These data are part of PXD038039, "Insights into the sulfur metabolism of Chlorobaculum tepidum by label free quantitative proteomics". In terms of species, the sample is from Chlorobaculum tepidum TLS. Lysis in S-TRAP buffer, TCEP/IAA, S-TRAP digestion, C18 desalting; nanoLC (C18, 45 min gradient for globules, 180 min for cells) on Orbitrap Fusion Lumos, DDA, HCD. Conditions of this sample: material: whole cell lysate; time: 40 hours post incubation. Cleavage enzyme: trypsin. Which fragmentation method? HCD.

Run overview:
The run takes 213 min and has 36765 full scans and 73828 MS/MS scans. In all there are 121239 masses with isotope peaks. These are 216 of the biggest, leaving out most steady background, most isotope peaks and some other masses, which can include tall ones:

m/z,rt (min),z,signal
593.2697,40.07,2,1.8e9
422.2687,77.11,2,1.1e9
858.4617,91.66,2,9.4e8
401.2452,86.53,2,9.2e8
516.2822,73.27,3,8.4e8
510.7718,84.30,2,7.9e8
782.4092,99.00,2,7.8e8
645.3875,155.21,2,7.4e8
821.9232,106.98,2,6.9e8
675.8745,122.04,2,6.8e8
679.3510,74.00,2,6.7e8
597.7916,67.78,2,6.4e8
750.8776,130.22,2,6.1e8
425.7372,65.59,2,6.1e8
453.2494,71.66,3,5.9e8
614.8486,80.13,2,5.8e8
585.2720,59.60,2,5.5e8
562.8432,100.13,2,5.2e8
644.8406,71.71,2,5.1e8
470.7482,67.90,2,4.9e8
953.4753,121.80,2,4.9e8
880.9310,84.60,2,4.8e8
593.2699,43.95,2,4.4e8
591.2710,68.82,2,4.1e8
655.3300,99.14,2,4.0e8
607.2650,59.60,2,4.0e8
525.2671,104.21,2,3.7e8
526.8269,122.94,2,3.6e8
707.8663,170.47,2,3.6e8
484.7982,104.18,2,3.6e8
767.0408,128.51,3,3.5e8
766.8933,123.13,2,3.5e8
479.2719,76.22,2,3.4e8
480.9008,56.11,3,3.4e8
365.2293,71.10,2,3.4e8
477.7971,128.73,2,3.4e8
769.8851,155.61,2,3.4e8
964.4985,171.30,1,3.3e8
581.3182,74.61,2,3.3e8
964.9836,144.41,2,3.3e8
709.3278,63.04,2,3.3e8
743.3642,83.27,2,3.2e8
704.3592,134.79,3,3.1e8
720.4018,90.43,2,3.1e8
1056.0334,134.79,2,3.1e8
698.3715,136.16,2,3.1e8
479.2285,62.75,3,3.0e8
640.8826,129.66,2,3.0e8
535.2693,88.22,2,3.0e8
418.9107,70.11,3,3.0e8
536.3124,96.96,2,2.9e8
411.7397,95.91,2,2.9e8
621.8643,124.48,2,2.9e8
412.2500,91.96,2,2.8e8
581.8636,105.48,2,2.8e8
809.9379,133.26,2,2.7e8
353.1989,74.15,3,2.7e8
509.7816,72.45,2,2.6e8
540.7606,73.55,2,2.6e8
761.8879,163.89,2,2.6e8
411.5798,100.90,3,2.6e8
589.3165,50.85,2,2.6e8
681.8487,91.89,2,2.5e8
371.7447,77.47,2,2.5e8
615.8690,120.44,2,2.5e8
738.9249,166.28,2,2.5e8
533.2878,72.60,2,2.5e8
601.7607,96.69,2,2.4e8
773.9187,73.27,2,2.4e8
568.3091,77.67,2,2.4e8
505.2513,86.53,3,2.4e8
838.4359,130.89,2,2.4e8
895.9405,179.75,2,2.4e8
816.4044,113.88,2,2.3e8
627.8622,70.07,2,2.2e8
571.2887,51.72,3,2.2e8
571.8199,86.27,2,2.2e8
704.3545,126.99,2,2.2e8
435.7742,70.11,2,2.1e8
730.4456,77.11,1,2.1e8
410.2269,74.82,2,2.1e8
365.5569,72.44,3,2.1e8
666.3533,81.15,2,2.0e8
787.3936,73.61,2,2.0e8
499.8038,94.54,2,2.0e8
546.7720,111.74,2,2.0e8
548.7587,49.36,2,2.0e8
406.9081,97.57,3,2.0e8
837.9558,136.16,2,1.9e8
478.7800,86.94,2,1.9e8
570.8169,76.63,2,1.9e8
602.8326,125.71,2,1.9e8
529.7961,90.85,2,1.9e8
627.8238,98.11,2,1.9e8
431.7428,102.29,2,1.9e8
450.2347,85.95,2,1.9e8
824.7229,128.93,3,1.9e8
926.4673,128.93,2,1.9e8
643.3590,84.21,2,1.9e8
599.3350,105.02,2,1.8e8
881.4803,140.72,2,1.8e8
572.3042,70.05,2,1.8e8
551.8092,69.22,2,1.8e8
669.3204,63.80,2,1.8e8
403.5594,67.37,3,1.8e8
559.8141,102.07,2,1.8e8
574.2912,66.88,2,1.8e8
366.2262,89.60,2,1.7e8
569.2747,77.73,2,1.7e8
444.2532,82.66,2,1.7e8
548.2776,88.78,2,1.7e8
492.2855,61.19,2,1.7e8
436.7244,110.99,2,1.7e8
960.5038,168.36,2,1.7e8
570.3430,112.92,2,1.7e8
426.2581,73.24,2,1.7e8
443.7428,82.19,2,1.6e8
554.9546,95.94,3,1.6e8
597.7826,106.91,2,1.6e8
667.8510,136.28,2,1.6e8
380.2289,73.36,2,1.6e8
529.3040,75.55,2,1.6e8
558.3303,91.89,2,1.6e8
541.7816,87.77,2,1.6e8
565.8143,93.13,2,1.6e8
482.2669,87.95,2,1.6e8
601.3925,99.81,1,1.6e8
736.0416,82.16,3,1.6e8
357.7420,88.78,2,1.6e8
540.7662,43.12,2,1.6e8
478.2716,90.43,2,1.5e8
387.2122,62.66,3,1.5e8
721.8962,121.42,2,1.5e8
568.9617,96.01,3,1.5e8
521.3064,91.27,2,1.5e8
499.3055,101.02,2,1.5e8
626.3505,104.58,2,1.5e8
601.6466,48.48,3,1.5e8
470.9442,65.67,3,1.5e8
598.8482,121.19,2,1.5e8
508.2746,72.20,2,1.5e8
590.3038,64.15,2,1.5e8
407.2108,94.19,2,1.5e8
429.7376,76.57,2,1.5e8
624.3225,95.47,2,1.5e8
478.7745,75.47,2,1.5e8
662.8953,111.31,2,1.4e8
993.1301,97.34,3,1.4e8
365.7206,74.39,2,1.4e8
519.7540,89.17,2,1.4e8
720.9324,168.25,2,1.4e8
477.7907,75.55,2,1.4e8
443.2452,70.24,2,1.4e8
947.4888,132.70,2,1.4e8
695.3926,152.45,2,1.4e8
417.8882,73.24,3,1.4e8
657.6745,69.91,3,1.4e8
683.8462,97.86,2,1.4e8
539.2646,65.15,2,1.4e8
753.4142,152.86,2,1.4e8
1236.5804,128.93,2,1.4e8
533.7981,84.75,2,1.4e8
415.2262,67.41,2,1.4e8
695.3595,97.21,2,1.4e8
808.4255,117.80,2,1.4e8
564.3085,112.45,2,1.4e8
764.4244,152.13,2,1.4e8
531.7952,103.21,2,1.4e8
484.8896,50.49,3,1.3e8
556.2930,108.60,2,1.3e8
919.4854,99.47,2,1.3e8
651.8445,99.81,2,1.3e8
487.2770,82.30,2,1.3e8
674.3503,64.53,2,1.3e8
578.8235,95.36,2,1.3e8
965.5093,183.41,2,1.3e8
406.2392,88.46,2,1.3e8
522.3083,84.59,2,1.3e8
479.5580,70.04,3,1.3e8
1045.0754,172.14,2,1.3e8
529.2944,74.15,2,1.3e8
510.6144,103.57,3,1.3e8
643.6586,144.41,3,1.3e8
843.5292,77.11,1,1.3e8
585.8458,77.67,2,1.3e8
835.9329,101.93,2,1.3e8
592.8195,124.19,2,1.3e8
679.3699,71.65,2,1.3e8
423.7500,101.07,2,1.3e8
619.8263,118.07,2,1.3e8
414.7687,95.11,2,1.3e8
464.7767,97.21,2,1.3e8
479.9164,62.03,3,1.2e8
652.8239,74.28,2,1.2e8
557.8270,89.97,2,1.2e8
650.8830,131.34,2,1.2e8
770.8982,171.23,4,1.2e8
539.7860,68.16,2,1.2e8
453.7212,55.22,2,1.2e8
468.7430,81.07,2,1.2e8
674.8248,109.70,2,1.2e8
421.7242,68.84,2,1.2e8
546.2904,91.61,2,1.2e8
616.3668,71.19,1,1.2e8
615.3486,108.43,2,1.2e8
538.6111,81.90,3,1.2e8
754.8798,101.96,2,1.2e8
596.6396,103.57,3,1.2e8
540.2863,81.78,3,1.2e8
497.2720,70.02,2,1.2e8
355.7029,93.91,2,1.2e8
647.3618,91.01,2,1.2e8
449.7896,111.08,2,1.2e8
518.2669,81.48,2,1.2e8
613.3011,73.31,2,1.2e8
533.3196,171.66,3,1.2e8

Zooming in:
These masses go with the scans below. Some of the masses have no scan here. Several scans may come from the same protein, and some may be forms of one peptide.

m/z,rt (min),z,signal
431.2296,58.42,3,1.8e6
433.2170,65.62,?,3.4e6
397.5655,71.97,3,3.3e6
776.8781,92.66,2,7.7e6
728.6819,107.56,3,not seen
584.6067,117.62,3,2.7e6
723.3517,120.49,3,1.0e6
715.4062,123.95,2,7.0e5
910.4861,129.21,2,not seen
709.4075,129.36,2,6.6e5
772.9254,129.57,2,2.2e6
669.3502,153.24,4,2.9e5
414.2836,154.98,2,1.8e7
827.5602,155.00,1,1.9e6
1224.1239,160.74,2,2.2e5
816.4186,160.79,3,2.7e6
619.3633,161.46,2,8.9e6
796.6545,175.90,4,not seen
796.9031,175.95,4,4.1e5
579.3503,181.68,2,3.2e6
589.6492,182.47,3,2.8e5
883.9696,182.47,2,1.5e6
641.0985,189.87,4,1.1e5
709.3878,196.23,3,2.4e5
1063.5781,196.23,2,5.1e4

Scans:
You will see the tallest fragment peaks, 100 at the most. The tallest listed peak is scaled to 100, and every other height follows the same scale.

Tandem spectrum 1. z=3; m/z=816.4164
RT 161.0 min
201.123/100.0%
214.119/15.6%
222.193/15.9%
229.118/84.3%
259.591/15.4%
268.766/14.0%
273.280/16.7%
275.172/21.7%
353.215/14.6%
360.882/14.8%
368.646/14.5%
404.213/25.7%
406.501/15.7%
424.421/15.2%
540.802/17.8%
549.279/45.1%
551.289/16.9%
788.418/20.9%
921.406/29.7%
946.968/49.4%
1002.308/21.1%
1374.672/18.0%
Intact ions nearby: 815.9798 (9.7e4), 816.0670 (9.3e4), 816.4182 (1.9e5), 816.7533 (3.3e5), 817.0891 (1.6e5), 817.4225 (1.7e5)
Peak labels: 275.172 [y3 +AGK] | 404.213 [y4 +E] | 788.418 [y8] | 1374.672 [y14] | 946.968 [y19^2+] | 229.118 [b2 +DL] | 201.123 [a2] | 214.119 [VN internal]
Rank 1: DLVNLPGNHLSAEDLAEAAIEAGK, 0.90
From: Probable cytosol aminopeptidase (pepA, Q8KD74)

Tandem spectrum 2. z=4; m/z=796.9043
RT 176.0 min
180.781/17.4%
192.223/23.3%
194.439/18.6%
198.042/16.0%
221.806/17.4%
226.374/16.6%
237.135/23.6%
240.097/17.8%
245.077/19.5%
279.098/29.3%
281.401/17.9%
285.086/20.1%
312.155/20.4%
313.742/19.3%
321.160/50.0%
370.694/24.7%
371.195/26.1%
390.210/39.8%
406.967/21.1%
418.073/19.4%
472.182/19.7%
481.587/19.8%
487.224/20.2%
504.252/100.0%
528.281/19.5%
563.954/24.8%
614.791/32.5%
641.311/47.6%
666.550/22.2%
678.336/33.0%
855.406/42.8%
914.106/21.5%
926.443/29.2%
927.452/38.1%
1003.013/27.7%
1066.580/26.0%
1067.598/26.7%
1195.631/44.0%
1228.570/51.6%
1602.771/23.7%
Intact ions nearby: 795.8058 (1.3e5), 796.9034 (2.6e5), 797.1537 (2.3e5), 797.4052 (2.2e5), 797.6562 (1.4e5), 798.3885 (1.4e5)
Peak labels: 390.210 [y4] | 504.252 [y5 +N] | 641.311 [y6 +H] | 321.160 [y6^2+] | 370.694 [y7^2+ +V] | 855.406 [y8 +D] | 926.443 [y9 +A] | 678.336 [y13^2+] | 1066.580 [b8] | 1195.631 [b9 +E] | 1602.771 [b12 +YDE] | 487.224 [y5-NH3] | 312.155 [y6-H2O^2+] | 237.135 [VH internal] | 245.077 [DE internal] | 279.098 [YD internal] | 371.195 [y7^2+ isotope] | 927.452 [y9 isotope]
Rank 1: VWRLPLWDEYDELIKSDVADVHNTGGR selected as M+1, 0.90
From: Probable cytosol aminopeptidase (pepA, Q8KD74)

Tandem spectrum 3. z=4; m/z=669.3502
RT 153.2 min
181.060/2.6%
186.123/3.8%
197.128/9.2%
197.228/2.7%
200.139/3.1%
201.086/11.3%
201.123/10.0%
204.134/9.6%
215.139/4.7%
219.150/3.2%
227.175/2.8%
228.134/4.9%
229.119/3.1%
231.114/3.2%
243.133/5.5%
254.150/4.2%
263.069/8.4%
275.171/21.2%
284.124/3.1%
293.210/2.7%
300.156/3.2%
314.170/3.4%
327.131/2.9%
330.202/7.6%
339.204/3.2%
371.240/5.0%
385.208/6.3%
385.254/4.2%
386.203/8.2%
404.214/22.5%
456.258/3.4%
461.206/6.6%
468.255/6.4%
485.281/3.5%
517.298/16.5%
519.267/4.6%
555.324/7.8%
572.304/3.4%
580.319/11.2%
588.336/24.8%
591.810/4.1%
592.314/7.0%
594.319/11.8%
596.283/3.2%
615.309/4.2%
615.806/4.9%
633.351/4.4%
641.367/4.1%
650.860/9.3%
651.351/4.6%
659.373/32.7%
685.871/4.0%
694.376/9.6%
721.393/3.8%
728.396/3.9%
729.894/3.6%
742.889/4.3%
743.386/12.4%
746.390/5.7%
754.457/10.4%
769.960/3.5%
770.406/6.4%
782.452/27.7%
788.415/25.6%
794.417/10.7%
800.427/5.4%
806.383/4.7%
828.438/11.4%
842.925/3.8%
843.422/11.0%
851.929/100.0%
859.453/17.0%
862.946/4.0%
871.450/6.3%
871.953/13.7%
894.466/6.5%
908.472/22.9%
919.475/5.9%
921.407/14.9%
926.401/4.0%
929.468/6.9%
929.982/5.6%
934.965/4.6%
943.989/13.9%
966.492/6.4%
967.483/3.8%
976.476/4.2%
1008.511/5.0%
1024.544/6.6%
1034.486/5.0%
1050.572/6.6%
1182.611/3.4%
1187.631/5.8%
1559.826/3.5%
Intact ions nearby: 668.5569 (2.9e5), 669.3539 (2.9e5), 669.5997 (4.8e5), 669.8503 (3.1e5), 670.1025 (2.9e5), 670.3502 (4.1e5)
Compared with scan 1, this peptide measures about 227.14 Da heavier. The peaks in common include that scan's y3, y4 and y8. Shifted by that mass: that scan's b2 to 456.258 (b4 here).
Peak labels: 204.134 [y2 +GK] | 275.171 [y3 +A] | 404.214 [y4 +E] | 517.298 [y5 +I] | 588.336 [y6 +A] | 659.373 [y7 +A] | 788.415 [y8 +E] | 859.453 [y9 +A] | 456.258 [b4] | 555.324 [b5 +V] | 782.452 [b7 +NL] | 1050.572 [b10 +PGN] | 1187.631 [b11 +H] | 594.319 [b11^2+] | 650.860 [b12^2+ +L] | 694.376 [b13^2+ +S] | 729.894 [b14^2+ +A] | 794.417 [b15^2+ +E] | 851.929 [b16^2+ +D] | 908.472 [b17^2+ +L] | 943.989 [b18^2+ +A] | 1008.511 [b19^2+ +E] | 843.422 [b25^3+] | 186.123 [y2-H2O] | 386.203 [y4-H2O] | 641.367 [y7-H2O] | 770.406 [y8-H2O] | 842.925 [b16-H2O^2+] | 754.457 [a7] | 200.139 [NL-CO internal] | 201.086 [AE internal] | 201.123 [LS internal] | 215.139 [IE-CO internal] | 228.134 [NL internal] | 229.119 [DL internal] | 243.133 [IE internal] | 300.156 [DLA internal] | 314.170 [LAE internal] | 385.208 [LAEA internal] | 519.267 [PGNHL internal]
Rank 1: ARDLVNLPGNHLSAEDLAEAAIEAGK, 0.99
From: Probable cytosol aminopeptidase (pepA, Q8KD74)

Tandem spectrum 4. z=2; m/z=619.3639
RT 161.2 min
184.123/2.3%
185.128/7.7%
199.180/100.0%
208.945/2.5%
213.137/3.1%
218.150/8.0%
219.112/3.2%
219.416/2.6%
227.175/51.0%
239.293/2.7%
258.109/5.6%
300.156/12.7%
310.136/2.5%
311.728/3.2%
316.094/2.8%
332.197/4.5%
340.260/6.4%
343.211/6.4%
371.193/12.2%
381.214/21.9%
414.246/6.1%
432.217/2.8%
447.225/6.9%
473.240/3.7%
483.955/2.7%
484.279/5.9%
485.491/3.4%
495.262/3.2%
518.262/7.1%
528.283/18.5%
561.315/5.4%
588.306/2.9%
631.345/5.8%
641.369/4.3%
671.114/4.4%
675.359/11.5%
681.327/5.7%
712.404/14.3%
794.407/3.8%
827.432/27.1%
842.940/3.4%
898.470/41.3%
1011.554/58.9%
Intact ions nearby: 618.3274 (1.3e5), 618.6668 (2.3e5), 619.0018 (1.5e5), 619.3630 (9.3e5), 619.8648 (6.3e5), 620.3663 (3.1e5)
Peak labels: 218.150 [y2 +AK] | 381.214 [y3 +Y] | 528.283 [y4 +F] | 641.369 [y5 +L] | 712.404 [y6 +A] | 827.432 [y7 +D] | 898.470 [y8 +A] | 1011.554 [y9 +L] | 227.175 [b2 +LI] | 340.260 [b3 +L] | 199.180 [a2] | 185.128 [LA internal] | 258.109 [ADA internal] | 300.156 [LAD internal] | 332.197 [ALF internal] | 371.193 [LADA internal] | 447.225 [DALF internal] | 495.262 [ALFY internal]
Rank 1: LILADALFYAK, 0.99
From: Probable cytosol aminopeptidase (pepA, Q8KD74)
Likely interfering peptide: GNLFEKYTLLNFAPAR, charge 3, m/z 618.67; its peaks: 343.211 [y3] | 414.246 [y4] | 561.315 [y5] | 675.359 [y6]

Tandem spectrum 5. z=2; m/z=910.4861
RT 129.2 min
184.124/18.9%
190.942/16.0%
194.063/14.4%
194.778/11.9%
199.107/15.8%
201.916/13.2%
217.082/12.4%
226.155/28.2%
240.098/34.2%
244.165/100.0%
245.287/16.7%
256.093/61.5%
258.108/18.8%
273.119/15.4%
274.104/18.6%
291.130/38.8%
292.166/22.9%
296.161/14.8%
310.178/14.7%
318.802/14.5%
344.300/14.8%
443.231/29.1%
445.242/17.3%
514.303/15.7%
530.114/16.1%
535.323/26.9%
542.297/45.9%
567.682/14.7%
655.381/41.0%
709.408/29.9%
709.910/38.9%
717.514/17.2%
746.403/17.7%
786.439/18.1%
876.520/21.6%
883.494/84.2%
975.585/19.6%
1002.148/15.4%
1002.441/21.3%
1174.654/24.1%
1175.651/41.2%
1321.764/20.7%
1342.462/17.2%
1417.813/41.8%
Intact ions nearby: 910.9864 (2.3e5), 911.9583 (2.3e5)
Peak labels: 244.165 [y2 +PK] | 535.323 [y4 +YK] | 876.520 [y7 +ILD] | 975.585 [y8 +V] | 1417.813 [y12] | 709.408 [y12^2+] | 274.104 [b3 +GSE] | 226.155 [y2-H2O] | 746.403 [y6-NH3] | 256.093 [b3-H2O] | 296.161 [PPT internal] | 443.231 [PPTF internal] | 445.242 [PTFV internal] | 542.297 [PPTFV internal] | 655.381 [PPTFVI internal] | 709.910 [y12^2+ isotope]
Rank 1: GSEQPPTFVILDYKPK selected as M+1, 0.90
From: Probable cytosol aminopeptidase (pepA, Q8KD74)

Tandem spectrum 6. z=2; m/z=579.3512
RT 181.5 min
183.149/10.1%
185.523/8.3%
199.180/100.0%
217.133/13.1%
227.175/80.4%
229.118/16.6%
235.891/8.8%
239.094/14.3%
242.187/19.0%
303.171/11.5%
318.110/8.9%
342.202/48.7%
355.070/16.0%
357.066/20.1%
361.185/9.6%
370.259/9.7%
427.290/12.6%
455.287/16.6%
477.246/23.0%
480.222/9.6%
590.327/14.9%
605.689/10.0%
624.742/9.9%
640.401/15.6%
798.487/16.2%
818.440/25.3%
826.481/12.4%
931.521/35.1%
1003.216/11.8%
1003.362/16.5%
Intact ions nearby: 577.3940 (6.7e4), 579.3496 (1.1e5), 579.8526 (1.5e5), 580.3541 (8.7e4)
Peak labels: 477.246 [y4] | 590.327 [y5 +L] | 818.440 [y7 +DL] | 931.521 [y8 +L] | 227.175 [b2 +LL] | 455.287 [b4 +LD] | 199.180 [a2] | 427.290 [a4] | 229.118 [LD internal] | 242.187 [LK internal] | 342.202 [LLD internal]
Rank 1: LLLDLLKGWS, 0.99
From: Probable cytosol aminopeptidase (pepA, Q8KD74)

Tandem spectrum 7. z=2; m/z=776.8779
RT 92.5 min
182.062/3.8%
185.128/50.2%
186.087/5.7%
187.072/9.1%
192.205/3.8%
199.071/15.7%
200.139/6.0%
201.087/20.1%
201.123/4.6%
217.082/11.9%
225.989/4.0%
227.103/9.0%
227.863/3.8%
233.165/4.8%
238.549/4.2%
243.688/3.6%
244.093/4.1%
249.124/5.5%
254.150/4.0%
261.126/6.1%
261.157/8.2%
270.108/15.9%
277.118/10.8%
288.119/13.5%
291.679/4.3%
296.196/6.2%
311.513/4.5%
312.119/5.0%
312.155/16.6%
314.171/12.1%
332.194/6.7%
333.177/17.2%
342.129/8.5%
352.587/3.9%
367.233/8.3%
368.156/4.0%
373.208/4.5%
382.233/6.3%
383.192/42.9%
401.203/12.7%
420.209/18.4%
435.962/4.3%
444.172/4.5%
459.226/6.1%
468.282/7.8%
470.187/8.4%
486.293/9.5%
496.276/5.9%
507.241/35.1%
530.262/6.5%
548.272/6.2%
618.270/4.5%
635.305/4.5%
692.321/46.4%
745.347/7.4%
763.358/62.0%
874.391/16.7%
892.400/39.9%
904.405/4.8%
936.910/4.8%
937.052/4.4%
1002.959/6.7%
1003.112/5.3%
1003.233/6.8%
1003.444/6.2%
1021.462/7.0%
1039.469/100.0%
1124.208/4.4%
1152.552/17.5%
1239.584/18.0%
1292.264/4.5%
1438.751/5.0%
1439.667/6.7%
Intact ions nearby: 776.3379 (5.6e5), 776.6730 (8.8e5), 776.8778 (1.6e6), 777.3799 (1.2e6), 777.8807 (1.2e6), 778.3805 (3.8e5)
Peak labels: 333.177 [y3 +GEK] | 420.209 [y4 +S] | 507.241 [y5 +S] | 635.305 [y6 +Q] | 692.321 [y7 +G] | 763.358 [y8 +A] | 892.400 [y9 +E] | 1039.469 [y10 +F] | 1152.552 [y11 +I] | 1239.584 [y12 +S] | 1439.667 [y14 +AE] | 185.128 [b2 +LA] | 314.171 [b3 +E] | 401.203 [b4 +S] | 618.270 [y6-NH3] | 745.347 [y8-H2O] | 874.391 [y9-H2O] | 1021.462 [y10-H2O] | 383.192 [b4-H2O] | 496.276 [b5-H2O] | 373.208 [a4] | 186.087 [GQ internal] | 187.072 [GE internal] | 199.071 [ES-H2O internal] | 201.087 [AE internal] | 201.123 [SI internal] | 217.082 [ES internal] | 249.124 [FE-CO internal] | 270.108 [AES-H2O internal] | 277.118 [FE internal] | 288.119 [AES internal]
Rank 1: LAESIFEAGQSSGEK, 0.99
From: Probable cytosol aminopeptidase (pepA, Q8KD74)

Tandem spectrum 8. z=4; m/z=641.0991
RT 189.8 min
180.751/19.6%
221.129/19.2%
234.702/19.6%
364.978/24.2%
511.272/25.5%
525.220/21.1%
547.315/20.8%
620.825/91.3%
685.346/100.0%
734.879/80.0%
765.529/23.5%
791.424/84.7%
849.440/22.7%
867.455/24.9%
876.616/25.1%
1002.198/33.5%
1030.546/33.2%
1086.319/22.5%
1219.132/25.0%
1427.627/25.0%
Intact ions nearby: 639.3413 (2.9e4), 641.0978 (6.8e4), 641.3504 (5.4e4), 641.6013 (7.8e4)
Peak labels: 620.825 [y11^2+] | 685.346 [y12^2+ +E] | 734.879 [y13^2+ +V] | 791.424 [y14^2+ +L] | 867.455 [b8] | 547.315 [b10^2+ +IL] | 849.440 [b8-H2O]
Rank 1: QKPEELAAILVEGVLSGAYRFDR, 0.60
From: Probable cytosol aminopeptidase (pepA, Q8KD74), if the peptide is right

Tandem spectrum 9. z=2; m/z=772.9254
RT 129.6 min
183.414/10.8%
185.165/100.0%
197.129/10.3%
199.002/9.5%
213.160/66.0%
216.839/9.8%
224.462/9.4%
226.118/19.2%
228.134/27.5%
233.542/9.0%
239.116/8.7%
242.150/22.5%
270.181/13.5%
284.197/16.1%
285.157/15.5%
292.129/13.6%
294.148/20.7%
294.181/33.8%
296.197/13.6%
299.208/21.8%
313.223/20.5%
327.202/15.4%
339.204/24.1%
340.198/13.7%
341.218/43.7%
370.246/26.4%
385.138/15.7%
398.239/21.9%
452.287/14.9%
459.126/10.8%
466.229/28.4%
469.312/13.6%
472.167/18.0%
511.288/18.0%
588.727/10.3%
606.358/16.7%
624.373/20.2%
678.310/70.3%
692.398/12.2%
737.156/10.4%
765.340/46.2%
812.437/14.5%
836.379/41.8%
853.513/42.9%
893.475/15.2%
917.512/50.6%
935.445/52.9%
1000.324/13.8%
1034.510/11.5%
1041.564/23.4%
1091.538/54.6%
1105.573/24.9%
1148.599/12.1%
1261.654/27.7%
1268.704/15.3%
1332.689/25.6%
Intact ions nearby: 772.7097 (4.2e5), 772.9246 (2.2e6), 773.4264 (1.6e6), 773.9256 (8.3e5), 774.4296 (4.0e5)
Peak labels: 294.181 [y2 +FK] | 466.229 [y4 +GD] | 678.310 [y6 +PD] | 765.340 [y7 +S] | 836.379 [y8 +A] | 935.445 [y9 +V] | 1034.510 [y10 +V] | 1091.538 [y11 +G] | 1261.654 [y13 +GL] | 1332.689 [y14 +A] | 213.160 [b2 +VL] | 284.197 [b3 +A] | 341.218 [b4 +G] | 185.165 [a2] | 313.223 [a4] | 228.134 [GLG internal] | 242.150 [LAG internal] | 270.181 [LGV internal] | 327.202 [GLGV internal] | 385.138 [PDGD internal]
Rank 1: VLAGLGVVASPDGDFK, 0.90
From: Probable cytosol aminopeptidase (pepA, Q8KD74)

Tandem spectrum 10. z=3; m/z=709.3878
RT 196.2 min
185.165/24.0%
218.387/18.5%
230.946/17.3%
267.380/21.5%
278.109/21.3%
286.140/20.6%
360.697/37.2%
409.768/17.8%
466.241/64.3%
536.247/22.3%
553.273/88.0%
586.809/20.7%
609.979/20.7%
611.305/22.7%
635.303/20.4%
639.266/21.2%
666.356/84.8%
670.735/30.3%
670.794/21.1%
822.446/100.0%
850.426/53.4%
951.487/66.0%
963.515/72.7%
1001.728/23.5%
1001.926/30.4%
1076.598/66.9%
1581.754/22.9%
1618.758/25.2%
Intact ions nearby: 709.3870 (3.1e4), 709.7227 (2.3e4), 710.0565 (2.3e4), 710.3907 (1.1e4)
Peak labels: 466.241 [y4] | 553.273 [y5 +S] | 666.356 [y6 +L] | 822.446 [y8 +GV] | 951.487 [y9 +E] | 850.426 [b8] | 963.515 [b9 +I] | 1076.598 [b10 +L] | 536.247 [y5-NH3] | 286.140 [VEG internal] | 611.305 [PEELAA internal]
Rank 1: [Gln->pyro-Glu]-QKPEELAAILVEGVLSGAYR, 0.90
From: Probable cytosol aminopeptidase (pepA, Q8KD74)

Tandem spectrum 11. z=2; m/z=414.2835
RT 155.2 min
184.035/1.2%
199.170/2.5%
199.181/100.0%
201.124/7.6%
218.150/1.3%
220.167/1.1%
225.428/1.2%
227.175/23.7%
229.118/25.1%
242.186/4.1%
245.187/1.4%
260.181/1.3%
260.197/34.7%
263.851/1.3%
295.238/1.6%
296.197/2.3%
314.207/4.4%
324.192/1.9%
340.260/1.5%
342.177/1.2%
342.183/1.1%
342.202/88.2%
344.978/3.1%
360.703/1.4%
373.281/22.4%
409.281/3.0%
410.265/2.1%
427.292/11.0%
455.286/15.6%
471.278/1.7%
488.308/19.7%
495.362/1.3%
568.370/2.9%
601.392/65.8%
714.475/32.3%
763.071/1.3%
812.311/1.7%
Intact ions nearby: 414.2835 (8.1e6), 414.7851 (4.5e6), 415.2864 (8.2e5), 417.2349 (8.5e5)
Against scan 6, the neutral mass is about 330.14 Da lighter. Recurring here: that scan's b2 and b4. Shifted by that mass: that scan's y5 to 260.197 (y2 here), y7 to 488.308 (y4 here), y8 to 601.392 (y5 here).
Peak labels: 260.197 [y2 +LK] | 373.281 [y3 +L] | 488.308 [y4 +D] | 601.392 [y5 +L] | 714.475 [y6 +L] | 227.175 [b2 +LL] | 340.260 [b3 +L] | 455.286 [b4 +D] | 568.370 [b5 +L] | 242.186 [y2-H2O] | 471.278 [y4-NH3] | 199.181 [a2] | 427.292 [a4] | 201.124 [LD-CO internal] | 229.118 [LD internal] | 342.202 [LLD internal]
Rank 1: LLLDLLK, 0.99
From: Probable cytosol aminopeptidase (pepA, Q8KD74)

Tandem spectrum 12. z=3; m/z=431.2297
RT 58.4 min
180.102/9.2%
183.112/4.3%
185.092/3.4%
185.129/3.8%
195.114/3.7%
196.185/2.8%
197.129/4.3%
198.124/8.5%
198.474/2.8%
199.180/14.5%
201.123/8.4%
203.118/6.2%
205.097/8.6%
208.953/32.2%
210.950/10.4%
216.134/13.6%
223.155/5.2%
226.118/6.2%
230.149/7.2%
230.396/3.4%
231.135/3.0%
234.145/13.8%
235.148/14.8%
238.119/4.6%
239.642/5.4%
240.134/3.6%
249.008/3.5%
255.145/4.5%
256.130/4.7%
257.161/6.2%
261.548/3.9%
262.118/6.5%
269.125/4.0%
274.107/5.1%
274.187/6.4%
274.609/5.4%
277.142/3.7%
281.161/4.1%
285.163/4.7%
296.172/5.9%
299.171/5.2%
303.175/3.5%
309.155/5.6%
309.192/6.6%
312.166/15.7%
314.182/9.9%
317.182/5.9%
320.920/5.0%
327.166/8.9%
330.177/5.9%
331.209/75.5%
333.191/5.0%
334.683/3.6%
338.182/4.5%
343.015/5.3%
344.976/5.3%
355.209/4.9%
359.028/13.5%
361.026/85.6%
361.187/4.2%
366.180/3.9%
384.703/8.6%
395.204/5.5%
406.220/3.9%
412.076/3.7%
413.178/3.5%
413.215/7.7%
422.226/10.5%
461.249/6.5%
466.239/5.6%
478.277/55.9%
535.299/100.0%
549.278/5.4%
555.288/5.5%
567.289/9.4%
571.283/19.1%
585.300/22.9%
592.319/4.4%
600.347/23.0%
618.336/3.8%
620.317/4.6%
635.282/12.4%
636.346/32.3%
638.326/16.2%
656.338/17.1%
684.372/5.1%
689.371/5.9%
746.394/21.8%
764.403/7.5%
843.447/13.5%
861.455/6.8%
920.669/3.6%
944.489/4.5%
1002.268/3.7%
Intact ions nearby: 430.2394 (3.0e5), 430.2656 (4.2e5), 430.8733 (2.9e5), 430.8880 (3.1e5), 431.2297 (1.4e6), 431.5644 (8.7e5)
Peak labels: 274.187 [y2 +VR] | 331.209 [y3 +G] | 478.277 [y4 +F] | 239.642 [y4^2+] | 535.299 [y5 +G] | 636.346 [y6 +T] | 764.403 [y8 +GA] | 861.455 [y9 +P] | 330.177 [b4] | 585.300 [b7 +TPG] | 656.338 [b8 +A] | 257.161 [y2-NH3] | 314.182 [y3-NH3] | 461.249 [y4-NH3] | 618.336 [y6-H2O] | 689.371 [y7-H2O] | 746.394 [y8-H2O] | 843.447 [y9-H2O] | 422.226 [y9-H2O^2+] | 944.489 [y10-H2O] | 312.166 [b4-H2O] | 413.215 [b5-H2O] | 256.130 [b6-NH3^2+] | 567.289 [b7-H2O] | 638.326 [b8-H2O] | 198.124 [SK-H2O internal] | 205.097 [GF internal] | 216.134 [SK internal] | 226.118 [PGA internal] | 230.149 [KT internal] | 262.118 [GFG internal] | 299.171 [SKT-H2O internal] | 317.182 [SKT internal] | 327.166 [TPGA internal] | 361.187 [GFGV internal]
Rank 1: GGSKTPGATGFGVR, 0.99
From: Probable cytosol aminopeptidase (pepA, Q8KD74)

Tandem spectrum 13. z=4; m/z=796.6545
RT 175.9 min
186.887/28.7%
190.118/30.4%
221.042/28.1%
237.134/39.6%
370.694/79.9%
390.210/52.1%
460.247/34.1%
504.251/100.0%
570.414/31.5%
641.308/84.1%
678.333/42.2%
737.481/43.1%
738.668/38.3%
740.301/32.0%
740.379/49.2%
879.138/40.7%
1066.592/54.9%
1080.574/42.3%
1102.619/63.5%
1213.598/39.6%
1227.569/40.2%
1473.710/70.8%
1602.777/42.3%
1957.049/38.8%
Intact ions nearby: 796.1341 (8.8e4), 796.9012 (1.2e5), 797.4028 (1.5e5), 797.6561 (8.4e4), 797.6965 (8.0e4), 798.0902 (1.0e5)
Peak labels: 390.210 [y4] | 504.251 [y5 +N] | 641.308 [y6 +H] | 740.379 [y7 +V] | 370.694 [y7^2+] | 1227.569 [y12] | 678.333 [y13^2+ +K] | 1066.592 [b8] | 1473.710 [b11 +EYD] | 1602.777 [b12 +E] | 1957.049 [b15 +LIK] | 1213.598 [b20-H2O^2+] | 237.134 [VH internal]
Rank 1: VWRLPLWDEYDELIKSDVADVHNTGGR, 0.90
From: Probable cytosol aminopeptidase (pepA, Q8KD74)

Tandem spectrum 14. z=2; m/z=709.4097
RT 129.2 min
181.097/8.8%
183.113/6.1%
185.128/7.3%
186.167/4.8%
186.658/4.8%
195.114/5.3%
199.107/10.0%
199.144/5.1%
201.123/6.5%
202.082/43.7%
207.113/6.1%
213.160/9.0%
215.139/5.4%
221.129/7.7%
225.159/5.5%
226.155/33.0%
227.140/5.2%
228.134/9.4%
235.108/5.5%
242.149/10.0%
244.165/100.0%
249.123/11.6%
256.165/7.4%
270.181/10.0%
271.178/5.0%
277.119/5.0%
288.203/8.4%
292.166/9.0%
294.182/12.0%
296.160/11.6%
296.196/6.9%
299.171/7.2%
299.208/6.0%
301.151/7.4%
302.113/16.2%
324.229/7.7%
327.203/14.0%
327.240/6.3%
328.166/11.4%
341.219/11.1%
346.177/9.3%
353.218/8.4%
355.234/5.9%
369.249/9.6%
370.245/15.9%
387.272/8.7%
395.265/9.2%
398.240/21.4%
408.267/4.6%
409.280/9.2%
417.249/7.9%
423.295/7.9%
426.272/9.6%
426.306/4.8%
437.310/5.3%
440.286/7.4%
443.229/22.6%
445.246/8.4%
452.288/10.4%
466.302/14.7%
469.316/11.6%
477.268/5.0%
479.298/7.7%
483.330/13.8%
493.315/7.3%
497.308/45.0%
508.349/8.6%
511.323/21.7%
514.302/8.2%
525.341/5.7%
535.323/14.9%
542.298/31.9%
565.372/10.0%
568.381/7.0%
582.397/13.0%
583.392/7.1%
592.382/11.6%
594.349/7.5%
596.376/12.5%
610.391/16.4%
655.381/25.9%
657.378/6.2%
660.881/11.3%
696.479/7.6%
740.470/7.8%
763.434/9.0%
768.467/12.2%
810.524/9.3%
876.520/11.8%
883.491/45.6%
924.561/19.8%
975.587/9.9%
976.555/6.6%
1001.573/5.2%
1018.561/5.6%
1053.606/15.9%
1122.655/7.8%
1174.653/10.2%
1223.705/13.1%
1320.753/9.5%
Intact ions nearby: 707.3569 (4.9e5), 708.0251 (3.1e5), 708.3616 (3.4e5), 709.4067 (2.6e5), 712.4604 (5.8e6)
Peak labels: 244.165 [y2 +PK] | 535.323 [y4 +YK] | 763.434 [y6 +LD] | 876.520 [y7 +I] | 975.587 [y8 +V] | 1122.655 [y9 +F] | 1223.705 [y10 +T] | 1320.753 [y11 +P] | 660.881 [y11^2+] | 195.114 [b2 +PP] | 296.160 [b3 +T] | 443.229 [b4 +F] | 542.298 [b5 +V] | 655.381 [b6 +I] | 768.467 [b7 +L] | 883.491 [b8 +D] | 1174.653 [b10 +YK] | 226.155 [y2-H2O] | 227.140 [y2-NH3] | 355.234 [y3-NH3] | 514.302 [a5] | 740.470 [a7] | 328.166 [PTF-H2O internal] | 346.177 [PTF internal] | 445.246 [PTFV internal]
Rank 1: PPTFVILDYKPK, 0.99
From: Probable cytosol aminopeptidase (pepA, Q8KD74)

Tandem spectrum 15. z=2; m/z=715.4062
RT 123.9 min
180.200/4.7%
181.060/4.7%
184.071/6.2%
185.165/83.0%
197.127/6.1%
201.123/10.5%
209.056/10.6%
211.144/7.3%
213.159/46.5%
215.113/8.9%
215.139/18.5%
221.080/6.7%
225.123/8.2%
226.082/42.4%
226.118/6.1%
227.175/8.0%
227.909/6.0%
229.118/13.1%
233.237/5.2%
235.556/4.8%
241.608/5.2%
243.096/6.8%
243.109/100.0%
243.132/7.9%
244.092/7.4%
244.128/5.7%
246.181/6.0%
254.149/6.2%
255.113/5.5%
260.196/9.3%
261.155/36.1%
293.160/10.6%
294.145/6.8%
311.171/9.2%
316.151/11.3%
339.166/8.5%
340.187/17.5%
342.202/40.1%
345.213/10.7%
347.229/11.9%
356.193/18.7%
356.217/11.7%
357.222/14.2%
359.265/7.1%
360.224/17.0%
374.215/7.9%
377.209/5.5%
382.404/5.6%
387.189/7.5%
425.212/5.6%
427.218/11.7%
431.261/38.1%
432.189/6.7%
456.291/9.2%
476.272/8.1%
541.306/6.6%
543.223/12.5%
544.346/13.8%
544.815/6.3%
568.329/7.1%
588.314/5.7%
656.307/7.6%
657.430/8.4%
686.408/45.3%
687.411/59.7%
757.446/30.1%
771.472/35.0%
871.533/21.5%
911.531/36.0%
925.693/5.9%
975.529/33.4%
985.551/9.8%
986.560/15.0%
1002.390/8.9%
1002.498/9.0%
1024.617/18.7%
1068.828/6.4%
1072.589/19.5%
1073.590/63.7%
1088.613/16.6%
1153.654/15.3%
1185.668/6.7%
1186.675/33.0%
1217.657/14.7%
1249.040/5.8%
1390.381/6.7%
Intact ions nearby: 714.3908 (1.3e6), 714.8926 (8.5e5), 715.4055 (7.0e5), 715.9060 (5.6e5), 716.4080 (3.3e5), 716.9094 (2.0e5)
Peak labels: 261.155 [y2 +NK] | 360.224 [y3 +V] | 431.261 [y4 +A] | 544.346 [y5 +L] | 657.430 [y6 +L] | 771.472 [y8 +GG] | 975.529 [y10 +GM[Oxidation]] | 1088.613 [y11 +L] | 544.815 [y11^2+] | 1217.657 [y12 +E] | 213.159 [b2 +IV] | 342.202 [b3 +E] | 244.128 [y2-NH3] | 911.531 [y10-CH4SO] | 1024.617 [y11-CH4SO] | 1153.654 [y12-CH4SO] | 185.165 [a2]
Rank 1: IVELGM[Oxidation]GGLLAVNK, 0.99
From: Probable cytosol aminopeptidase (pepA, Q8KD74)
Likely interfering peptide: NQISDIAPLESLK, charge 2, m/z 714.39; its peaks: 243.109 [b2] | 260.196 [y2] | 347.229 [y3] | 356.193 [b3] | 476.272 [y4] | 686.408 [y6] | 757.446 [y7] | 985.551 [y9] | 1072.589 [y10] | 1185.668 [y11]

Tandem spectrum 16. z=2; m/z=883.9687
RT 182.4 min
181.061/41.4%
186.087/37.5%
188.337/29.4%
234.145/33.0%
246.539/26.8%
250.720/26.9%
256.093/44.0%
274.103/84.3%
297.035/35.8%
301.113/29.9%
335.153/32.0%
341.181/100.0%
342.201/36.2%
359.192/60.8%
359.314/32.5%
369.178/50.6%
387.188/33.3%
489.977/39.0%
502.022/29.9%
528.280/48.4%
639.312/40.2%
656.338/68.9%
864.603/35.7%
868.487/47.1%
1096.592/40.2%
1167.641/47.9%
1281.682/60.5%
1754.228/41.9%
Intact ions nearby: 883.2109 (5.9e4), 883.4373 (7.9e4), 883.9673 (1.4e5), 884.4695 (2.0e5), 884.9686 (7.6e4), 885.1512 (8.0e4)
Peak labels: 234.145 [y2 +SK] | 528.280 [y4 +FF] | 656.338 [y5 +Q] | 868.487 [y7 +LV] | 1096.592 [y9 +DI] | 1167.641 [y10 +A] | 1281.682 [y11 +N] | 274.103 [b3 +ESG] | 387.188 [b4 +L] | 639.312 [y5-NH3] | 256.093 [b3-H2O] | 369.178 [b4-H2O] | 359.192 [a4] | 186.087 [NA internal] | 301.113 [NAD internal] | 342.201 [DIL internal]
Rank 1: ESGLVNADILVQFFSK, 0.99
From: Probable cytosol aminopeptidase (pepA, Q8KD74)

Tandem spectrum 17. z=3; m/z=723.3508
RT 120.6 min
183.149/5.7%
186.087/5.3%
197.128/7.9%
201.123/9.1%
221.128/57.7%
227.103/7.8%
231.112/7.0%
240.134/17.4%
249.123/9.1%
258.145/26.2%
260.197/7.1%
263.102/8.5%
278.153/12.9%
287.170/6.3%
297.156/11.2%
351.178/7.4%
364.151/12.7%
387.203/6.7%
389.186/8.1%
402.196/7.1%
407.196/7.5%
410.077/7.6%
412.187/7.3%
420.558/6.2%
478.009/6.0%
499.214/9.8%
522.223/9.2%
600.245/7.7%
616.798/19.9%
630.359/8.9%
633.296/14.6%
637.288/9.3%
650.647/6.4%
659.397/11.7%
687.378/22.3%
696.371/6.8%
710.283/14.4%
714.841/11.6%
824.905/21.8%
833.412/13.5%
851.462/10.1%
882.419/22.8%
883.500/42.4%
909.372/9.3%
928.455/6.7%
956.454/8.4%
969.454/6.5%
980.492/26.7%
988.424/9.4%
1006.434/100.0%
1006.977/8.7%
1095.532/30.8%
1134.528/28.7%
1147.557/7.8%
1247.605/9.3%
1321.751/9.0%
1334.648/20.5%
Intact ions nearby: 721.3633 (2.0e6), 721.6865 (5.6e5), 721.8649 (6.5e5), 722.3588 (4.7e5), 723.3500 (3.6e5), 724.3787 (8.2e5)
Peak labels: 278.153 [y2 +MK] | 407.196 [y3 +E] | 522.223 [y4 +D] | 710.283 [y6 +GM] | 909.372 [y8 +AQ] | 1006.434 [y9 +P] | 1134.528 [y10 +K] | 1247.605 [y11 +L] | 1334.648 [y12 +S] | 824.905 [y16^2+] | 882.419 [y17^2+ +D] | 258.145 [b3 +GVT] | 389.186 [y3-H2O] | 988.424 [y9-H2O] | 240.134 [b3-H2O] | 387.203 [b4-H2O] | 297.156 [PAQ internal] | 364.151 [TFD internal] | 600.245 [PAQGMD internal]
Rank 1: GVTFDSGGISLKPAQGMDEMK, 0.99
From: Probable cytosol aminopeptidase (pepA, Q8KD74)

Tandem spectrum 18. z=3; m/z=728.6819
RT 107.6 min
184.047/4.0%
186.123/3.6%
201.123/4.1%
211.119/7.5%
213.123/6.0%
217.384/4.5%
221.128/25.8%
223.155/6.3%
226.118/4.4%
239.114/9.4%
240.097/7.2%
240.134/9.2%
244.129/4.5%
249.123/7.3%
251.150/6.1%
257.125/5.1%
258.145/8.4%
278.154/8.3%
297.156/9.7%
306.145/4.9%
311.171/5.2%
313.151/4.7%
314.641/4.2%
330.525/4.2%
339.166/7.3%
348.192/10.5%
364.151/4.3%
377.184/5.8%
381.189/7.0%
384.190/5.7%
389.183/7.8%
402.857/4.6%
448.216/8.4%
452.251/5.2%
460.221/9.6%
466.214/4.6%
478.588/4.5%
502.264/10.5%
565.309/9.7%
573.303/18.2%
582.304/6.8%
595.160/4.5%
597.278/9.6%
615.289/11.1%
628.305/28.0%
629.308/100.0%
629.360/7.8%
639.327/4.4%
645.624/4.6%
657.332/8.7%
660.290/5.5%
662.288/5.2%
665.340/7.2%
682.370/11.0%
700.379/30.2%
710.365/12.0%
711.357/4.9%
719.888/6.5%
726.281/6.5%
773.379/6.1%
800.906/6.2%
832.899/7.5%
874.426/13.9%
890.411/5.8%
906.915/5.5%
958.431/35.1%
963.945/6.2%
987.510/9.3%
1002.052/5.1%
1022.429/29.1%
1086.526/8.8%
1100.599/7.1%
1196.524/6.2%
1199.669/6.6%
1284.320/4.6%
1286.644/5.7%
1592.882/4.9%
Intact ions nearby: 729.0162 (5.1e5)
Against scan 17, the neutral mass is about 15.99 Da heavier. Shared peaks include that scan's b3 and y2. Moved by the same mass, divided by the ion's charge: scan 17's y6 to 726.281, y9 to 1022.429, y16^2+ to 832.899, y17^2+ to 890.411.
Peak labels: 278.154 [y2 +MK] | 726.281 [y6] | 1022.429 [y9 +PAQ] | 832.899 [y16^2+] | 890.411 [y17^2+ +D] | 963.945 [y18^2+ +F] | 258.145 [b3 +GVT] | 389.183 [y3-H2O] | 958.431 [y9-CH4SO] | 1086.526 [y10-CH4SO] | 1286.644 [y12-CH4SO] | 800.906 [y16-CH4SO^2+] | 240.134 [b3-H2O] | 573.303 [b12-NH3^2+] | 657.332 [b14-NH3^2+]
Rank 1: GVTFDSGGISLKPAQGM[Oxidation]DEMK, 0.85
From: Probable cytosol aminopeptidase (pepA, Q8KD74)
Likely interfering peptide: QQVIITLPDGSER, charge 2, m/z 728.40; its peaks: 257.125 [b2] | 448.216 [y4] | 660.290 [y6] | 773.379 [y7] | 874.426 [y8] | 987.510 [y9] | 1100.599 [y10] | 1199.669 [y11]

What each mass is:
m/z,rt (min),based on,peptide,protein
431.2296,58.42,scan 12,GGSKTPGATGFGVR,pepA
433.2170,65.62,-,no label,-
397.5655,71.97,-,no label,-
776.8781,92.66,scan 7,LAESIFEAGQSSGEK,pepA
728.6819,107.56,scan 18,GVTFDSGGISLKPAQGM[Oxidation]DEMK,pepA
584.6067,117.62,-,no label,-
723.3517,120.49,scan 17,GVTFDSGGISLKPAQGMDEMK,pepA
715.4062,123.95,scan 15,IVELGM[Oxidation]GGLLAVNK,pepA
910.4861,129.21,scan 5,GSEQPPTFVILDYKPK selected as M+1,pepA
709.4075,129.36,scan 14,PPTFVILDYKPK,pepA
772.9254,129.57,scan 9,VLAGLGVVASPDGDFK,pepA
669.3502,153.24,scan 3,ARDLVNLPGNHLSAEDLAEAAIEAGK,pepA
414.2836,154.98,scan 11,LLLDLLK,pepA
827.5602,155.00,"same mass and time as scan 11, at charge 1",LLLDLLK,pepA
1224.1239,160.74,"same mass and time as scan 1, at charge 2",DLVNLPGNHLSAEDLAEAAIEAGK,pepA
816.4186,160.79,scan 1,DLVNLPGNHLSAEDLAEAAIEAGK,pepA
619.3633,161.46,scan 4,LILADALFYAK,pepA
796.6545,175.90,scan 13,VWRLPLWDEYDELIKSDVADVHNTGGR,pepA
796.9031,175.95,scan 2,VWRLPLWDEYDELIKSDVADVHNTGGR selected as M+1,pepA
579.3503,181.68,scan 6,LLLDLLKGWS,pepA
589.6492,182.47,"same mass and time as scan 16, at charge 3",ESGLVNADILVQFFSK,pepA
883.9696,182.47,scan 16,ESGLVNADILVQFFSK,pepA
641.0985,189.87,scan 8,QKPEELAAILVEGVLSGAYRFDR (uncertain),"pepA, if the peptide is right"
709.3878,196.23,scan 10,[Gln->pyro-Glu]-QKPEELAAILVEGVLSGAYR,pepA
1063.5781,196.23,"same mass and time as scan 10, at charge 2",[Gln->pyro-Glu]-QKPEELAAILVEGVLSGAYR,pepA

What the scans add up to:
- Scans 1, 2, 3, 4, 5, 6, 7, 9, 10, 11, 12, 13, 14, 15, 16, 17 and 18: 15 peptides of Probable cytosol aminopeptidase (pepA, Q8KD74). These scans cover residues 9-24, 34-49, 119-138, 192-217, 231-260, 273-293, 359-369, 405-446 and 481-504 of its 504 residues. Scan 8 may belong here too.